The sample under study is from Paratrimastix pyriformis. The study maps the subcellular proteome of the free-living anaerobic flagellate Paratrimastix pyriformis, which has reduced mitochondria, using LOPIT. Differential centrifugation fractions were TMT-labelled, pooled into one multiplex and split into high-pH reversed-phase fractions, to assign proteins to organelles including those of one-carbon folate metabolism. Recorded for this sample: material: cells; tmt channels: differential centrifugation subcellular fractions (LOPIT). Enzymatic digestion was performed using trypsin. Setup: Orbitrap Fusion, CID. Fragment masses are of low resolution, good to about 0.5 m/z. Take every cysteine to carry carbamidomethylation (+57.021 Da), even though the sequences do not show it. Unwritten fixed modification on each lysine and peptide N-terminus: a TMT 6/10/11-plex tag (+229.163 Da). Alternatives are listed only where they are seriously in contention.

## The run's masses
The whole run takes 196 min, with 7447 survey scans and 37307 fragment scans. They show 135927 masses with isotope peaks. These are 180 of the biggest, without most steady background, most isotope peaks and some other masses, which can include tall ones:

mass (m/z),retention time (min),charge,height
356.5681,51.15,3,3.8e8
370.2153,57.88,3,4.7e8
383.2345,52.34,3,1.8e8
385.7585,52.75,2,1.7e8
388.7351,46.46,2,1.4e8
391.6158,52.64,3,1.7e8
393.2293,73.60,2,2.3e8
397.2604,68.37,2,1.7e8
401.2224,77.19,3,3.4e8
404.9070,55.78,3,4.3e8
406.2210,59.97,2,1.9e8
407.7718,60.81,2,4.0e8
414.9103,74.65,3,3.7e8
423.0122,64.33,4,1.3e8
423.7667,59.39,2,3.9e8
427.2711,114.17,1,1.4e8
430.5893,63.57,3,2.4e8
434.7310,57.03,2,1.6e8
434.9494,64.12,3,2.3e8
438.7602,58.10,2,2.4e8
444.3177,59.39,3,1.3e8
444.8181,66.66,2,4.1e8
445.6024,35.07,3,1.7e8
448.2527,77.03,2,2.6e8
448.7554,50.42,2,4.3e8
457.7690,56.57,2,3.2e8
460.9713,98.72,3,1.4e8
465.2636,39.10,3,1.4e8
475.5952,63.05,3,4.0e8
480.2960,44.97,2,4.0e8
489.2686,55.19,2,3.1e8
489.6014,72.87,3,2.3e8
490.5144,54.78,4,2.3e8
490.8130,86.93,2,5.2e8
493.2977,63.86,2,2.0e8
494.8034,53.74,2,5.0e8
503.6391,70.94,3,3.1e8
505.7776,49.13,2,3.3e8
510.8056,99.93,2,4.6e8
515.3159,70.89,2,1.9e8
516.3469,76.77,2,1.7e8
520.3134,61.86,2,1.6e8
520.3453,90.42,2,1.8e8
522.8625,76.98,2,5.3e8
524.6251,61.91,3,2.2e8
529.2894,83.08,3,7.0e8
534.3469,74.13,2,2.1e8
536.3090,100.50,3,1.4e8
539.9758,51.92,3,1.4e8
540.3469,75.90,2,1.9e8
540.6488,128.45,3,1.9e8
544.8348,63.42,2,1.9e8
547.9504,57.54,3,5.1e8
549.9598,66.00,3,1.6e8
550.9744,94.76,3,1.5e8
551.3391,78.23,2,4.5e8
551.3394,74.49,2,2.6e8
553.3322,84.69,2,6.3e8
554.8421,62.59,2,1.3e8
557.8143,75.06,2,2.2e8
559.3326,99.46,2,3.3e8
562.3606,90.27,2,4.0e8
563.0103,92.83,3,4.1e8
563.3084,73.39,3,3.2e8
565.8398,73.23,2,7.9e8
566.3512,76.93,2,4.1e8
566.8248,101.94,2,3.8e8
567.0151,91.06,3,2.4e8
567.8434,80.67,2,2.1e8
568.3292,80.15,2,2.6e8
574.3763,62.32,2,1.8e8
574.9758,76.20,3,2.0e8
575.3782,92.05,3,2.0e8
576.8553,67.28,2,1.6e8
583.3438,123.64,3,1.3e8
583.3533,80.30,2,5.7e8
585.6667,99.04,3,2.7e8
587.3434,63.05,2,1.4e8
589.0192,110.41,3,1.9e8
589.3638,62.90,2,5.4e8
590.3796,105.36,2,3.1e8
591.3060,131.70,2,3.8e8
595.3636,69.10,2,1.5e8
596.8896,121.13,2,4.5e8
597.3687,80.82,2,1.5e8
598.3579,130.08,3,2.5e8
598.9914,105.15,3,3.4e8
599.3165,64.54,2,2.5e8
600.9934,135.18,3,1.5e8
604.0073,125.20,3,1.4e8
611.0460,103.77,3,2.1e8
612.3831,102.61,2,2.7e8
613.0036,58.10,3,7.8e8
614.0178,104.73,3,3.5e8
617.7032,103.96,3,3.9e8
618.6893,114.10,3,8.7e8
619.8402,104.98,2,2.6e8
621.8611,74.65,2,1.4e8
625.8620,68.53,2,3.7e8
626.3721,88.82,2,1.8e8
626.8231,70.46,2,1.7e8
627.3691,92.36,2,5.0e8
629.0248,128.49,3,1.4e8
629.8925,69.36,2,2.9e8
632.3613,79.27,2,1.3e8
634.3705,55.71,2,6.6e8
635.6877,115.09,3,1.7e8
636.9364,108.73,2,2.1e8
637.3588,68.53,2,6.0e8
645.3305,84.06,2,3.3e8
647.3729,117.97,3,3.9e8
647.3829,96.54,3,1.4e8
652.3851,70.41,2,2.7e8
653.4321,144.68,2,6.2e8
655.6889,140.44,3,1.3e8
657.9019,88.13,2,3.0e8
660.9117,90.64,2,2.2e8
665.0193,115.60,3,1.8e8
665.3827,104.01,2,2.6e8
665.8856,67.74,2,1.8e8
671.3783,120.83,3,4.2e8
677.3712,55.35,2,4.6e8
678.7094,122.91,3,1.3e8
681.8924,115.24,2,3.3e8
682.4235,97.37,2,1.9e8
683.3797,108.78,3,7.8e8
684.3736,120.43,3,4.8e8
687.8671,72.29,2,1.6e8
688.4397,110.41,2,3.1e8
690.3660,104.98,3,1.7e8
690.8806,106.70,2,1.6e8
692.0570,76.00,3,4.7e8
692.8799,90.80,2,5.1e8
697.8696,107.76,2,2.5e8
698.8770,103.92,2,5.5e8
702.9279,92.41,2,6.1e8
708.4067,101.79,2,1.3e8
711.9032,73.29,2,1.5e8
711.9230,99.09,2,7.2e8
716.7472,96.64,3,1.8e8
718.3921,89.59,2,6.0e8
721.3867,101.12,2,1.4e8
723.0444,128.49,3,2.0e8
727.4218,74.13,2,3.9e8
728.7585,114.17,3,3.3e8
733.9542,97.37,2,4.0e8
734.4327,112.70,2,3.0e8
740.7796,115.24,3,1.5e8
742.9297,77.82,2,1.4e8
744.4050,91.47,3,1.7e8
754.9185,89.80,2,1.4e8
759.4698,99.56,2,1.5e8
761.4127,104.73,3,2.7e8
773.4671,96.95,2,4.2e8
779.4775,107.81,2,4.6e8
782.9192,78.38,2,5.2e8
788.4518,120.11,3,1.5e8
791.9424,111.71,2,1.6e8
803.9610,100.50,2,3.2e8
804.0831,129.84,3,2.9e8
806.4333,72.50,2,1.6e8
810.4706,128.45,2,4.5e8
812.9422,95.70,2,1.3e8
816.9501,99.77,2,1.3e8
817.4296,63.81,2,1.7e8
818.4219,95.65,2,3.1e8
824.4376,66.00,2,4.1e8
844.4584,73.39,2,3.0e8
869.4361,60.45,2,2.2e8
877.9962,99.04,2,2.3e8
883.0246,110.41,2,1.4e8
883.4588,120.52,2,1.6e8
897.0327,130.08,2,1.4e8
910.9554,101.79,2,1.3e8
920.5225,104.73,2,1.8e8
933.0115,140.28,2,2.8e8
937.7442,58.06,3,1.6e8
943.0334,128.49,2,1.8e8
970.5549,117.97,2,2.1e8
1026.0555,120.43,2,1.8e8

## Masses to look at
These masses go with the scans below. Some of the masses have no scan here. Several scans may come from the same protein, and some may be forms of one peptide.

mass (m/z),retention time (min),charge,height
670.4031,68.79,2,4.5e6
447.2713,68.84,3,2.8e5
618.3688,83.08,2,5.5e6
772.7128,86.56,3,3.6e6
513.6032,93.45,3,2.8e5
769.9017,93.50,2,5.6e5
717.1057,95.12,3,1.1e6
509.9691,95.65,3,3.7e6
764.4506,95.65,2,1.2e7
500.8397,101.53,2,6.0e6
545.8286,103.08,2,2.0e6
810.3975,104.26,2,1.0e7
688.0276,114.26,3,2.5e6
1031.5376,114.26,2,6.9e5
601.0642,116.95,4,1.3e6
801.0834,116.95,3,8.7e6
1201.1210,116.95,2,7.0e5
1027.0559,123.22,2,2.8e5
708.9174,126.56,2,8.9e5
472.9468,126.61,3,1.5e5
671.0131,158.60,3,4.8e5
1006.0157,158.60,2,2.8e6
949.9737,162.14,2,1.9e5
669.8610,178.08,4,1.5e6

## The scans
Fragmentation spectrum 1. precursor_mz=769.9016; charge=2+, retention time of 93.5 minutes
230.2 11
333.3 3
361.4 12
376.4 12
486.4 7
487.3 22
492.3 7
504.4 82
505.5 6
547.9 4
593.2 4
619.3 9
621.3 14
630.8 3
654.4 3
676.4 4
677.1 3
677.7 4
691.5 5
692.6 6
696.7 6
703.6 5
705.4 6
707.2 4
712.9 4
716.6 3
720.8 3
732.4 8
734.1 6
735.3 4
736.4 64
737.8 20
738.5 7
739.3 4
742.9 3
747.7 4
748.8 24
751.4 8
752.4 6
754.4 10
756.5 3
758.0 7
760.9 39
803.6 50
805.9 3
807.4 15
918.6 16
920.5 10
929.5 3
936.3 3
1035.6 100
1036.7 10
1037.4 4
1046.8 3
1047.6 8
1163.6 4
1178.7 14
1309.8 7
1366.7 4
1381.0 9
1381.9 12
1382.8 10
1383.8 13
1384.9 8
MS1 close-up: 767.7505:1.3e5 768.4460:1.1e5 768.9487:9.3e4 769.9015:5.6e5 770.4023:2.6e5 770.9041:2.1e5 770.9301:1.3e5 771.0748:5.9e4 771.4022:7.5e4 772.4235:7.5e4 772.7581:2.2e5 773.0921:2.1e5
Likeliest peptide: MMEDALDQK, probability 99%
From: Kinesin-II 85 kDa subunit (PAPYR_5691, A0ABQ8UGW7)
Annotation: 376.4 y1, 504.4 y2, 619.3 y3, 803.6 y5, 918.6 y6, 1047.6 y7, 1178.7 y8, 361.4 b1, 492.3 b2, 621.3 b3, 736.4 b4, 807.4 b5, 920.5 b6, 1035.6 b7, 1163.6 b8, 486.4 y2-H2O, 333.3 a1, 760.9 p-H2O++, 505.5 y2 iso1, 1036.7 b7 iso1

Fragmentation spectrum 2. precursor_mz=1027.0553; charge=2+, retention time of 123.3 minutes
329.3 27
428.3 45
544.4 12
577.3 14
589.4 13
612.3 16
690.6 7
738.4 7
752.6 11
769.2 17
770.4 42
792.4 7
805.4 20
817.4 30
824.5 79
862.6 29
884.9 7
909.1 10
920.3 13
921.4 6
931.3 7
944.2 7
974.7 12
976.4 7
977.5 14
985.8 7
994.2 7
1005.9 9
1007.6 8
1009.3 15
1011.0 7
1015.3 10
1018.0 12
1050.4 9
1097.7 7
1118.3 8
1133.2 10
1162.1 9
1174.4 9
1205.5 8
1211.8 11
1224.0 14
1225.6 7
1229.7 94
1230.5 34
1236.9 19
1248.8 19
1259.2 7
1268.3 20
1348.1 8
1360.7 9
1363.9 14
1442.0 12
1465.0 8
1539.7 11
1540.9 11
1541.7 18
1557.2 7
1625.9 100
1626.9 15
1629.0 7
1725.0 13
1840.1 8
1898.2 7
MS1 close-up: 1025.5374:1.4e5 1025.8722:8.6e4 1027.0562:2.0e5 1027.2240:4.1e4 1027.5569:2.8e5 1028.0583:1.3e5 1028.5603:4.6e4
Likeliest peptide: FEAIDSQIQVMGEK, probability 90%
From: IQ calmodulin-binding motif protein (PAPYR_3315, A0ABQ8UPU4)
Annotation: 792.4 y5, 920.3 y6, 1248.8 y9, 1363.9 y10, 577.3 b3, 690.6 b4, 805.4 b5, 1360.7 b10, 544.4 y3-H2O, 1018.0 p-H2O++, 921.4 y6 iso1

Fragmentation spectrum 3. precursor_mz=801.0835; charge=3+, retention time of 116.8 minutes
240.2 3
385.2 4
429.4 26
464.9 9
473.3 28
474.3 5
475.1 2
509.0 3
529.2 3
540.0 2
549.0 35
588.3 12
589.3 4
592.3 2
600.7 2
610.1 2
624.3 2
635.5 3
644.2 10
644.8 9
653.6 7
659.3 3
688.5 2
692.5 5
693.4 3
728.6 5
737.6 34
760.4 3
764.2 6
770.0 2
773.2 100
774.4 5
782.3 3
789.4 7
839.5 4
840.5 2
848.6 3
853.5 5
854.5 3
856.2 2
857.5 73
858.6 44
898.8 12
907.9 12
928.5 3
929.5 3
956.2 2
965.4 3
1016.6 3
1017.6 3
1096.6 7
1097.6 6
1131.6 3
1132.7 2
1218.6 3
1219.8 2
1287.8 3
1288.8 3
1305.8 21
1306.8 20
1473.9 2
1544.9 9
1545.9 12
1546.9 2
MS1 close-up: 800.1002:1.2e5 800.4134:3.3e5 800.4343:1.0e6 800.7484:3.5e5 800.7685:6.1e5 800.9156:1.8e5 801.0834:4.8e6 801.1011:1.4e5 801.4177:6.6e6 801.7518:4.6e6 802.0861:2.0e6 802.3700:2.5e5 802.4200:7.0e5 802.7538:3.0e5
Likeliest peptide: LYFEAYDSSPAAPTADPK, probability 99%
From: phosphoglucomutase (alpha-D-glucose-1,6-bisphosphate-dependent) (PAPYR_7324, A0ABQ8UIK5)
Annotation: 473.3 y2, 588.3 y3, 659.3 y4, 760.4 y5, 857.5 y6, 429.4 y6++, 928.5 y7, 464.9 y7++, 1096.6 y9, 549.0 y9++, 592.3 y10++, 782.3 b4, 853.5 b5, 1016.6 b6, 1131.6 b7, 1218.6 b8, 1305.8 b9, 1473.9 b11, 737.6 b11++, 1544.9 b12, 773.2 b12++, 907.9 b15++, 839.5 y6-H2O, 635.5 b3-H2O, 644.2 b9-H2O++, 728.6 b11-H2O++, 474.3 y2 iso1, 589.3 y3 iso1, 840.5 y6-H2O iso1, 854.5 b5 iso1, 858.6 y6 iso1, 1097.6 y9 iso1, 1132.7 b7 iso1, 1219.8 b8 iso1, 1306.8 b9 iso1

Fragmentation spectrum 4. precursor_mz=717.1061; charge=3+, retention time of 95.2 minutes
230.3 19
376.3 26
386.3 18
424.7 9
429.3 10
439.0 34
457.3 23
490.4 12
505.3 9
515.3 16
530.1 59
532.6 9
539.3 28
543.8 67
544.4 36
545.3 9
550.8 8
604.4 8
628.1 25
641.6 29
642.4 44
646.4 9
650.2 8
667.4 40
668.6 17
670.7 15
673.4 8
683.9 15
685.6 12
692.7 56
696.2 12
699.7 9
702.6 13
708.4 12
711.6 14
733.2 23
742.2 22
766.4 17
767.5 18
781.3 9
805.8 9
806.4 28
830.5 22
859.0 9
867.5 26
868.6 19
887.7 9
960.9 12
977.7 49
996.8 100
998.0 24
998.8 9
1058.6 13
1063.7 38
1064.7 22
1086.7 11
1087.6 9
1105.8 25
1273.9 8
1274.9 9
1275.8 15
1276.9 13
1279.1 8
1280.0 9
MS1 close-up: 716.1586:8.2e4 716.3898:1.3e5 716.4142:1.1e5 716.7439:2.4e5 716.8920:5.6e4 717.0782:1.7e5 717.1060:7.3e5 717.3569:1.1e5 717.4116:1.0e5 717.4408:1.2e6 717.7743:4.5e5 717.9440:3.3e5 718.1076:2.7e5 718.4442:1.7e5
Likeliest peptide: GTMKPLPVTVQYK, probability 99%
From: Translocon-associated protein subunit beta (PAPYR_460, A0ABQ8UXJ0)
Annotation: 376.3 y1, 539.3 y2, 667.4 y3, 766.4 y4, 867.5 y5, 1063.7 y7, 532.6 y7++, 1273.9 y9, 439.0 b4++, 1086.7 b6, 543.8 b6++, 642.4 b8++, 692.7 b9++, 742.2 b10++, 806.4 b11++, 887.7 b12++, 1064.7 y7 iso1, 1087.6 b6 iso1

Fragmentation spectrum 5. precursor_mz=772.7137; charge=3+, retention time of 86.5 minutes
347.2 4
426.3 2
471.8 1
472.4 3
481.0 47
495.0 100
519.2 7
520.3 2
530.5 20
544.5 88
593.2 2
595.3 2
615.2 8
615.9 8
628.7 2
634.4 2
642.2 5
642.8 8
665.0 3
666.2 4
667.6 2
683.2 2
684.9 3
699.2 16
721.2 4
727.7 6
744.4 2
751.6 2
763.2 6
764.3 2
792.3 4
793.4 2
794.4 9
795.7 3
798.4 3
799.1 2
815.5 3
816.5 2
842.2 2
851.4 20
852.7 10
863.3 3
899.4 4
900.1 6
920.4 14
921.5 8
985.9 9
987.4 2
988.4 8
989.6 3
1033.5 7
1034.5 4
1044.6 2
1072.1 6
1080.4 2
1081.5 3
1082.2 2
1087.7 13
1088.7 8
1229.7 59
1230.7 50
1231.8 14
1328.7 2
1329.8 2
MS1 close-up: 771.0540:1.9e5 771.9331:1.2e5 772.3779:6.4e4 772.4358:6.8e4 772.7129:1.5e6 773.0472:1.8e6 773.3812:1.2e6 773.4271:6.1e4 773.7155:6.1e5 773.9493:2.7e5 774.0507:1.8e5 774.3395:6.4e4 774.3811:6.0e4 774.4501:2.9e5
Likeliest peptide: MYAAQGHVPVLGAASDGDGDR, probability 99%
From: phosphoglucomutase (alpha-D-glucose-1,6-bisphosphate-dependent) (PAPYR_7324, A0ABQ8UIK5)
Annotation: 347.2 y3, 519.2 y5, 634.4 y6, 721.2 y7, 792.3 y8, 863.3 y9, 920.4 y10, 1033.5 y11, 1229.7 y13, 615.2 y13++, 1328.7 y14, 665.0 y14++, 595.3 b3, 666.2 b4, 794.4 b5, 851.4 b6, 988.4 b7, 495.0 b7++, 1087.7 b8, 544.5 b8++, 699.2 b11++, 798.4 b14++, 899.4 b16++, 985.9 b18++, 852.7 y18-H2O++, 520.3 y5 iso1, 793.4 y8 iso1, 921.5 y10 iso1, 1034.5 y11 iso1, 1088.7 b8 iso1, 1230.7 y13 iso1

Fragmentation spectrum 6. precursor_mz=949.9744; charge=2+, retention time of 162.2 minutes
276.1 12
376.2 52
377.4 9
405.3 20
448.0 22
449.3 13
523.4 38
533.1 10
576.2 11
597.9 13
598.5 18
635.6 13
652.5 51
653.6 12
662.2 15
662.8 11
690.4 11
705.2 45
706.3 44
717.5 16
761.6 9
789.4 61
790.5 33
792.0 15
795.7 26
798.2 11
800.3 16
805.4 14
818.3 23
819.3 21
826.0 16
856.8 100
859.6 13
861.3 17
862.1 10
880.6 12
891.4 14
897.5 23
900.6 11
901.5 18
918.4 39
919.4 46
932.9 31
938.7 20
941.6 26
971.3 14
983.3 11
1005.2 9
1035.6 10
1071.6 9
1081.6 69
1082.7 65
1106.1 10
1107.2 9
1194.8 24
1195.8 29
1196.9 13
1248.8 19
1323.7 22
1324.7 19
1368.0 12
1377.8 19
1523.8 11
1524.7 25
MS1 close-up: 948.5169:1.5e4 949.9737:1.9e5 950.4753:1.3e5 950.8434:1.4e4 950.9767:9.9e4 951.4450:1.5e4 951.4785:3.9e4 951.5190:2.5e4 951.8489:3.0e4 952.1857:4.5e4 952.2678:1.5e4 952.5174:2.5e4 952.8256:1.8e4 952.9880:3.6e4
Likeliest peptide: no reliable match

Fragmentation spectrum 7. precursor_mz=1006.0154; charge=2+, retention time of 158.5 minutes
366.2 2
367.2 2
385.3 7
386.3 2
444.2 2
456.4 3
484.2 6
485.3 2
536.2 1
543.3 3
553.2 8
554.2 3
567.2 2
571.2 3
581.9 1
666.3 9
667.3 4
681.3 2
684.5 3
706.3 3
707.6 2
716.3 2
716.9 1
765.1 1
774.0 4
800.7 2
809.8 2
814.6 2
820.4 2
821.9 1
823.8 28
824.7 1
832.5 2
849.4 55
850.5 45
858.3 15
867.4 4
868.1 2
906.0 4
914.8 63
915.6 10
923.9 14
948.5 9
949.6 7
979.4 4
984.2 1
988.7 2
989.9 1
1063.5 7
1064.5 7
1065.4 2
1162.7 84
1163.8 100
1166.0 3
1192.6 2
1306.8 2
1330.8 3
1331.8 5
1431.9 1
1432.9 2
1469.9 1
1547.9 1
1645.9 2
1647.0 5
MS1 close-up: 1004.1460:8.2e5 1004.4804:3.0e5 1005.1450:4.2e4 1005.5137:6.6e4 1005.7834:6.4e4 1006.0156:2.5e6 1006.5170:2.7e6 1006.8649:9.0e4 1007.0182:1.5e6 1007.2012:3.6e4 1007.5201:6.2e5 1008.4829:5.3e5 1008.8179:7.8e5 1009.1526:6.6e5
Likeliest peptide: VDVYNGADVPATDVSIF, probability 99%
From: Translocon-associated protein subunit beta (PAPYR_460, A0ABQ8UXJ0)
Annotation: 366.2 y3, 849.4 y8, 543.3 b3, 706.3 b4, 1162.7 b9, 1330.8 b11, 948.5 b7 or y9

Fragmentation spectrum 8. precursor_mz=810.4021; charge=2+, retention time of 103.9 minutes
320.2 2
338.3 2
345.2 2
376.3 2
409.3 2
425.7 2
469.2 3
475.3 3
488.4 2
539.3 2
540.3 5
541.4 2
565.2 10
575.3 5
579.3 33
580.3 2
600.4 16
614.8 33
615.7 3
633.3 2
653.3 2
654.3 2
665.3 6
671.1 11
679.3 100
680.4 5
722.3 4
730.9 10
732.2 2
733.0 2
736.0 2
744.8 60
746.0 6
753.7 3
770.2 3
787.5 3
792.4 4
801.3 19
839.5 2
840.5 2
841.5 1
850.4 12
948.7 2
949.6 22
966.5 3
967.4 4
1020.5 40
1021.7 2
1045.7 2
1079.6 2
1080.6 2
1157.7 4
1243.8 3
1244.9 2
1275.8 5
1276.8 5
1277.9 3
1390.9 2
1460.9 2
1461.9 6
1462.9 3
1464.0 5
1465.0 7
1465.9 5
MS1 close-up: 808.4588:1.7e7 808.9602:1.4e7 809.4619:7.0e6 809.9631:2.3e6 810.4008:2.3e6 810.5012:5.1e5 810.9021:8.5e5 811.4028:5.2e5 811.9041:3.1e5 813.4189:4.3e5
Likeliest peptide: DTEFQVAHAEML, probability 99%
From: Translocon-associated protein subunit beta (PAPYR_460, A0ABQ8UXJ0)
Annotation: 600.4 y5, 671.1 y6, 1045.7 y9, 1275.8 y11, 345.2 b1, 575.3 b3, 722.3 b4, 850.4 b5, 949.6 b6, 1020.5 b7, 1157.7 b8, 579.3 b8++, 614.8 b9++, 679.3 b10++, 744.8 b11++, 653.3 y6-H2O, 801.3 p-H2O++

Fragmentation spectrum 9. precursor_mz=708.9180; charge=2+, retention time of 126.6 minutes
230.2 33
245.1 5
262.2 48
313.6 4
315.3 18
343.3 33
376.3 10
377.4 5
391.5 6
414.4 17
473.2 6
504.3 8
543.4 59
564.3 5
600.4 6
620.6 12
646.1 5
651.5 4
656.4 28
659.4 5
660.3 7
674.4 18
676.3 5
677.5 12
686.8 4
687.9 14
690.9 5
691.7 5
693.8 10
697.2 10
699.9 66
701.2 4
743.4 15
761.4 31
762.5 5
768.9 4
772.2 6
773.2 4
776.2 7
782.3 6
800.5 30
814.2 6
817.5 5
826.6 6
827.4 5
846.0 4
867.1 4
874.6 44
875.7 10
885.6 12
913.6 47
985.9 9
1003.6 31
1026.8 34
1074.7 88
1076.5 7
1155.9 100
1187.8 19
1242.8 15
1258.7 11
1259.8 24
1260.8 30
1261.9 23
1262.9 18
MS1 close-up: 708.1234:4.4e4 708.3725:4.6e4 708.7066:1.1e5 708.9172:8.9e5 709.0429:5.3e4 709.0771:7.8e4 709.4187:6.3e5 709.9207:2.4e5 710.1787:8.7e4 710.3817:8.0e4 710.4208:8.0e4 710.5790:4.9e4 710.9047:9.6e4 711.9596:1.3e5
Likeliest peptide: IAELSGLLESR, probability 99%
From: Kinesin-II 85 kDa subunit (PAPYR_5691, A0ABQ8UGW7)
Annotation: 262.2 y2, 504.3 y4, 674.4 y6, 761.4 y7, 874.6 y8, 1003.6 y9, 1074.7 y10, 343.3 b1, 414.4 b2, 543.4 b3, 800.5 b6, 913.6 b7, 1026.8 b8, 1155.9 b9, 1242.8 b10, 245.1 y2-NH3, 600.4 y5-NH3, 315.3 a1, 885.6 a7, 656.4 b4 or y6-H2O, 743.4 b5 or y7-H2O, 699.9 p-H2O++, 762.5 y7 iso1, 875.7 y8 iso1

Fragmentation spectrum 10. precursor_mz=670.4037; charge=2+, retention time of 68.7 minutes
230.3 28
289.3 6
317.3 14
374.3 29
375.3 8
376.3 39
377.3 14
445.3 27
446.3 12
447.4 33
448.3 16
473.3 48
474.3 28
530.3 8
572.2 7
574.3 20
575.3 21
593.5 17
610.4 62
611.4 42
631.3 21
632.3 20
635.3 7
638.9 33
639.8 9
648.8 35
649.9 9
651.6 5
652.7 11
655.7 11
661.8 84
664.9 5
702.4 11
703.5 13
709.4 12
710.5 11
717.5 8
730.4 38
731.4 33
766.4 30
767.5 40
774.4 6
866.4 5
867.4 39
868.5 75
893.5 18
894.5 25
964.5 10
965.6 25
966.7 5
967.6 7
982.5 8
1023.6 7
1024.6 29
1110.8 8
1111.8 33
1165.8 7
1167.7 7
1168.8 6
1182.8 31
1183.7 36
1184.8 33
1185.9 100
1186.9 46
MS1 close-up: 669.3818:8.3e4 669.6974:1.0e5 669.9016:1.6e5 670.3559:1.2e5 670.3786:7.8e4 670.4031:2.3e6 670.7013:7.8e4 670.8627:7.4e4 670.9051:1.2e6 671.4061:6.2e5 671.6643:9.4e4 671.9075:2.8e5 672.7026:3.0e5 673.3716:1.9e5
Likeliest peptide: SGVTGVYAK, probability 99%
From: phosphoglucomutase (alpha-D-glucose-1,6-bisphosphate-dependent) (PAPYR_7324, A0ABQ8UIK5)
Annotation: 376.3 y1, 447.4 y2, 610.4 y3, 709.4 y4, 766.4 y5, 867.4 y6, 1023.6 y8, 317.3 b1, 374.3 b2, 473.3 b3, 574.3 b4, 631.3 b5, 730.4 b6, 893.5 b7, 964.5 b8, 593.5 y3-NH3, 289.3 a1, 445.3 a3, 661.8 p-H2O++, 375.3 b2 iso1, 377.3 y1 iso1

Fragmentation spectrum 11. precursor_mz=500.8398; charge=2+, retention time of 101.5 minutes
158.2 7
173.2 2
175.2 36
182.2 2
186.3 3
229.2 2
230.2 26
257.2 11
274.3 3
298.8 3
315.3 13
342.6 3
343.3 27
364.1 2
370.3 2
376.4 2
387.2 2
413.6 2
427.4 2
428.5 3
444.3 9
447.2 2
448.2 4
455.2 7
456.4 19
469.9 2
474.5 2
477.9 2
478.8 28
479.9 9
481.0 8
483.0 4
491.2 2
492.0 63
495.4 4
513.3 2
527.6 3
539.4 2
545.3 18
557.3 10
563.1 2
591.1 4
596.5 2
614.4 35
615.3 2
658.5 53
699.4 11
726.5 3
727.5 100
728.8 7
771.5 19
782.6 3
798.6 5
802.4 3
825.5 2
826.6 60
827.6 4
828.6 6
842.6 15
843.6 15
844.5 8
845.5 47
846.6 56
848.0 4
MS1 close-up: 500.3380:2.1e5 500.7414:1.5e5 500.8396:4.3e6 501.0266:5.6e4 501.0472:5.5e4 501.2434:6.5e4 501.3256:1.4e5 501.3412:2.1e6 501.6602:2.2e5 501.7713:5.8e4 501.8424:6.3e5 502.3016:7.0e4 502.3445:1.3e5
Likeliest peptide: LLTGLVR, probability 99%
From: WD40 repeat protein (PAPYR_3362, A0ABQ8UMF2)
Annotation: 175.2 y1, 274.3 y2, 387.2 y3, 444.3 y4, 545.3 y5, 658.5 y6, 343.3 b1, 456.4 b2, 557.3 b3, 614.4 b4, 727.5 b5, 826.6 b6, 158.2 y1-NH3, 257.2 y2-NH3, 539.4 b3-H2O, 315.3 a1, 428.5 a2, 798.6 a6, 492.0 p-H2O++, 615.3 b4 iso1, 827.6 b6 iso1

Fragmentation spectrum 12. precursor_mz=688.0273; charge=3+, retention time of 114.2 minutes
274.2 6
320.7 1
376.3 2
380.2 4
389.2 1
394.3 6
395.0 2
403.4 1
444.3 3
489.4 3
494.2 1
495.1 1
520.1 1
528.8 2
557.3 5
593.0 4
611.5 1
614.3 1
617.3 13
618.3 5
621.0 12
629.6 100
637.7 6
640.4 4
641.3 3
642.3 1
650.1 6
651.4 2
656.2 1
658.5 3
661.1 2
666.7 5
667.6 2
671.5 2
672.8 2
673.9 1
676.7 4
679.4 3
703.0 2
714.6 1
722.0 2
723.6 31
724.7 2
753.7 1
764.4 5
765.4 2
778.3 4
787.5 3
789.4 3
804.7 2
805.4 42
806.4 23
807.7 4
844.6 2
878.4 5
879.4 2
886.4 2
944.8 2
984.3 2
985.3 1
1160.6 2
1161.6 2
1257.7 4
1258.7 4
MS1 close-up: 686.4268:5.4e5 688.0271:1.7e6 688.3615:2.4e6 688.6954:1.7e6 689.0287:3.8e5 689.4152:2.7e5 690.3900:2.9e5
Likeliest peptide: TIITM(+15.99)PPGQNFPMDVR, probability 99%
From: Translocon-associated protein subunit beta (PAPYR_460, A0ABQ8UXJ0)
Annotation: 274.2 y2, 617.3 y5, 764.4 y6, 878.4 y7, 1257.7 y11, 629.6 y11++, 444.3 b2, 557.3 b3, 658.5 b4, 805.4 b5, 593.0 b9++, 650.1 b10++, 723.6 b11++, 621.0 y11-NH3++, 640.4 b4-H2O, 787.5 b5-H2O, 618.3 y5 iso1, 765.4 y6 iso1, 806.4 b5 iso1, 879.4 y7 iso1

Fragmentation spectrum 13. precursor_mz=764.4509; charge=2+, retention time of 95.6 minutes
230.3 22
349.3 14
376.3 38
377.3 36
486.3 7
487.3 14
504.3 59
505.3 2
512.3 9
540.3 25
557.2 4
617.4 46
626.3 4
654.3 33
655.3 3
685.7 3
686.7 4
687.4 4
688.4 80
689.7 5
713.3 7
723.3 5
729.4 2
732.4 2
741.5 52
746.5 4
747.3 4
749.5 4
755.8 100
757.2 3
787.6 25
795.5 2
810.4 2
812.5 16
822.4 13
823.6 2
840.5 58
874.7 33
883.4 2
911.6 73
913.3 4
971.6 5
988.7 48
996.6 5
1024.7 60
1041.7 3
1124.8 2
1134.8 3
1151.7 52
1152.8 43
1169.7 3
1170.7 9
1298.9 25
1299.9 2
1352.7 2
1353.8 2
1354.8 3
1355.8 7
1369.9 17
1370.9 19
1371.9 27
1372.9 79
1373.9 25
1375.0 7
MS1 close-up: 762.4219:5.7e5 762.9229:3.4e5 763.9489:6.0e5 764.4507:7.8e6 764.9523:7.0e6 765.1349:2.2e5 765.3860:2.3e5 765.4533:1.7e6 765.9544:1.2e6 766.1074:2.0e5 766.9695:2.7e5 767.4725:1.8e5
Likeliest peptide: FYNSVAIQK, probability 99%
From: phosphoglucomutase (alpha-D-glucose-1,6-bisphosphate-dependent) (PAPYR_7324, A0ABQ8UIK5)
Annotation: 376.3 y1, 504.3 y2, 617.4 y3, 688.4 y4, 787.6 y5, 874.7 y6, 988.7 y7, 1151.7 y8, 540.3 b2, 654.3 b3, 741.5 b4, 840.5 b5, 911.6 b6, 1024.7 b7, 487.3 y2-NH3, 971.6 y7-NH3, 723.3 b4-H2O, 822.4 b5-H2O, 349.3 a1, 512.3 a2, 626.3 a3, 812.5 a5, 996.6 a7, 1124.8 a8, 755.8 p-H2O++, 505.3 y2 iso1, 655.3 b3 iso1, 1152.8 y8 iso1

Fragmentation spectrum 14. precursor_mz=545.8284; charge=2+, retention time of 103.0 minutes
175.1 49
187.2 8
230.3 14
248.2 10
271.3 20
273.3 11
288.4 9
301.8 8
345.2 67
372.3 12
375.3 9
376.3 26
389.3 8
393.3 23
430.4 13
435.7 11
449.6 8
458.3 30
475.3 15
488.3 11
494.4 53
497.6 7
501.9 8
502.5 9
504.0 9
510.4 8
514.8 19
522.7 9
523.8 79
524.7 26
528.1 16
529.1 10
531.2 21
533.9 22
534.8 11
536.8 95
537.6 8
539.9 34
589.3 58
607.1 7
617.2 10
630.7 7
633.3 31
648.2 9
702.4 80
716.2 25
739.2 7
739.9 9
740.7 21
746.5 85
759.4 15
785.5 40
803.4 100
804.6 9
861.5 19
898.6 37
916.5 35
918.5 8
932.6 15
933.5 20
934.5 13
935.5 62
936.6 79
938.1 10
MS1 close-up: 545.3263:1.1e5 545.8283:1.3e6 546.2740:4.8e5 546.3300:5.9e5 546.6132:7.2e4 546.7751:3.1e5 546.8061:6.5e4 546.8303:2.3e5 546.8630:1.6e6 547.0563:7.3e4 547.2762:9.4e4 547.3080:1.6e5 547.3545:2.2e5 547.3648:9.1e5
Likeliest peptide: DIMLTLR, probability 99%
From: WD40 repeat protein (PAPYR_3362, A0ABQ8UMF2)
Annotation: 175.1 y1, 389.3 y3, 633.3 y5, 746.5 y6, 345.2 b1, 458.3 b2, 589.3 b3, 702.4 b4, 803.4 b5, 916.5 b6, 785.5 b5-H2O, 898.6 b6-H2O, 536.8 p-H2O++, 804.6 b5 iso1

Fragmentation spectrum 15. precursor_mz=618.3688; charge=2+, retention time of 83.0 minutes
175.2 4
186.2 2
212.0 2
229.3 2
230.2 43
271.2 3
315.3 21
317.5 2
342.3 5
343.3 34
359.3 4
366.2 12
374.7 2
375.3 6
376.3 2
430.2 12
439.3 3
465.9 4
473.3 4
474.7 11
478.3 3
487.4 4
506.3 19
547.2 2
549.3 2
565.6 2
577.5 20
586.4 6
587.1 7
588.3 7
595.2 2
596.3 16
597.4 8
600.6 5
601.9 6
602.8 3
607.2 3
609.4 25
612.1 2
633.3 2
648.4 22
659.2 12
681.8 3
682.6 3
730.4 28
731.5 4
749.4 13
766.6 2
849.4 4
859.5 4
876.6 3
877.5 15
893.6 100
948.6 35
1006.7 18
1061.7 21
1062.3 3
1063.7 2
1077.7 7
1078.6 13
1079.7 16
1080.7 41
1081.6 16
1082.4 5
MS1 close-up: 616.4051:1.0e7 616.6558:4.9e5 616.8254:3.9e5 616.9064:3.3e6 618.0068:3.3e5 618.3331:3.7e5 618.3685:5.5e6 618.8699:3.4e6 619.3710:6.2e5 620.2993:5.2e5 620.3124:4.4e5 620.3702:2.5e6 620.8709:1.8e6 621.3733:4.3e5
Likeliest peptide: IYAATQALR, probability 99%
From: phosphoglucomutase (alpha-D-glucose-1,6-bisphosphate-dependent) (PAPYR_7324, A0ABQ8UIK5)
Annotation: 175.2 y1, 359.3 y3, 487.4 y4, 659.2 y6, 730.4 y7, 893.6 y8, 343.3 b1, 506.3 b2, 577.5 b3, 648.4 b4, 749.4 b5, 877.5 b6, 948.6 b7, 1061.7 b8, 271.2 y2-NH3, 342.3 y3-NH3, 876.6 y8-NH3, 859.5 b6-H2O, 315.3 a1, 478.3 a2, 549.3 a3, 609.4 p-H2O++

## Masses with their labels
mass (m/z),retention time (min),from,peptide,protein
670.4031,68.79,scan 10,SGVTGVYAK,"phosphoglucomutase (alpha-D-glucose-1,6-bisphosphate-dependent) (A0ABQ8UIK5)"
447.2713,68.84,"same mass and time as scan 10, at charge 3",SGVTGVYAK,"phosphoglucomutase (alpha-D-glucose-1,6-bisphosphate-dependent) (A0ABQ8UIK5)"
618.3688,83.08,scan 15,IYAATQALR,"phosphoglucomutase (alpha-D-glucose-1,6-bisphosphate-dependent) (A0ABQ8UIK5)"
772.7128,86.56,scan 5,MYAAQGHVPVLGAASDGDGDR,"phosphoglucomutase (alpha-D-glucose-1,6-bisphosphate-dependent) (A0ABQ8UIK5)"
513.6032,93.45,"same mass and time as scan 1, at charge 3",MMEDALDQK,Kinesin-II 85 kDa subunit (A0ABQ8UGW7)
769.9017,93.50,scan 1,MMEDALDQK,Kinesin-II 85 kDa subunit (A0ABQ8UGW7)
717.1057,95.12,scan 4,GTMKPLPVTVQYK,Translocon-associated protein subunit beta (A0ABQ8UXJ0)
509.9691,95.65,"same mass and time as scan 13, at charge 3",FYNSVAIQK,"phosphoglucomutase (alpha-D-glucose-1,6-bisphosphate-dependent) (A0ABQ8UIK5)"
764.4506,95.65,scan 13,FYNSVAIQK,"phosphoglucomutase (alpha-D-glucose-1,6-bisphosphate-dependent) (A0ABQ8UIK5)"
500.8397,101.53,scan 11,LLTGLVR,WD40 repeat protein (A0ABQ8UMF2)
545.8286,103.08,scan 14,DIMLTLR,WD40 repeat protein (A0ABQ8UMF2)
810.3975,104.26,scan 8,DTEFQVAHAEML,Translocon-associated protein subunit beta (A0ABQ8UXJ0)
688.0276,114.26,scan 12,TIITM(+15.99)PPGQNFPMDVR,Translocon-associated protein subunit beta (A0ABQ8UXJ0)
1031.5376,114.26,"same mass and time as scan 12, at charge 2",TIITM(+15.99)PPGQNFPMDVR,Translocon-associated protein subunit beta (A0ABQ8UXJ0)
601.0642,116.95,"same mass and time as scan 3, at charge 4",LYFEAYDSSPAAPTADPK,"phosphoglucomutase (alpha-D-glucose-1,6-bisphosphate-dependent) (A0ABQ8UIK5)"
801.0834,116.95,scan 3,LYFEAYDSSPAAPTADPK,"phosphoglucomutase (alpha-D-glucose-1,6-bisphosphate-dependent) (A0ABQ8UIK5)"
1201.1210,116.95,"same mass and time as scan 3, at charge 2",LYFEAYDSSPAAPTADPK,"phosphoglucomutase (alpha-D-glucose-1,6-bisphosphate-dependent) (A0ABQ8UIK5)"
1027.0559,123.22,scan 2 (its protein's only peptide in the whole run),FEAIDSQIQVMGEK,IQ calmodulin-binding motif protein (A0ABQ8UPU4) (rests on one peptide)
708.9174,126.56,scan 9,IAELSGLLESR,Kinesin-II 85 kDa subunit (A0ABQ8UGW7)
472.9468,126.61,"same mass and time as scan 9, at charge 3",IAELSGLLESR,Kinesin-II 85 kDa subunit (A0ABQ8UGW7)
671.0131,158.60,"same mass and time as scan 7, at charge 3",VDVYNGADVPATDVSIF,Translocon-associated protein subunit beta (A0ABQ8UXJ0)
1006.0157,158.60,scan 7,VDVYNGADVPATDVSIF,Translocon-associated protein subunit beta (A0ABQ8UXJ0)
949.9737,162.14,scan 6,unassigned,-
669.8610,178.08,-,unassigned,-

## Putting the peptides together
- Scans 1 and 9: 2 peptides of Kinesin-II 85 kDa subunit (PAPYR_5691, A0ABQ8UGW7). These scans cover residues 650-658 and 727-737 of its 1355 residues.
- Scans 3, 5, 10, 13 and 15: 5 peptides of phosphoglucomutase (alpha-D-glucose-1,6-bisphosphate-dependent) (PAPYR_7324, A0ABQ8UIK5). These scans cover residues 63-71, 145-153, 218-226, 268-288 and 517-534 of its 563 residues.
- Scans 4, 7, 8 and 12: 4 peptides of Translocon-associated protein subunit beta (PAPYR_460, A0ABQ8UXJ0). These scans cover residues 40-72, 118-130 and 140-151 of its 206 residues.
- Scans 11 and 14: 2 peptides of WD40 repeat protein (PAPYR_3362, A0ABQ8UMF2). These scans cover residues 141-147 and 362-368 of its 486 residues.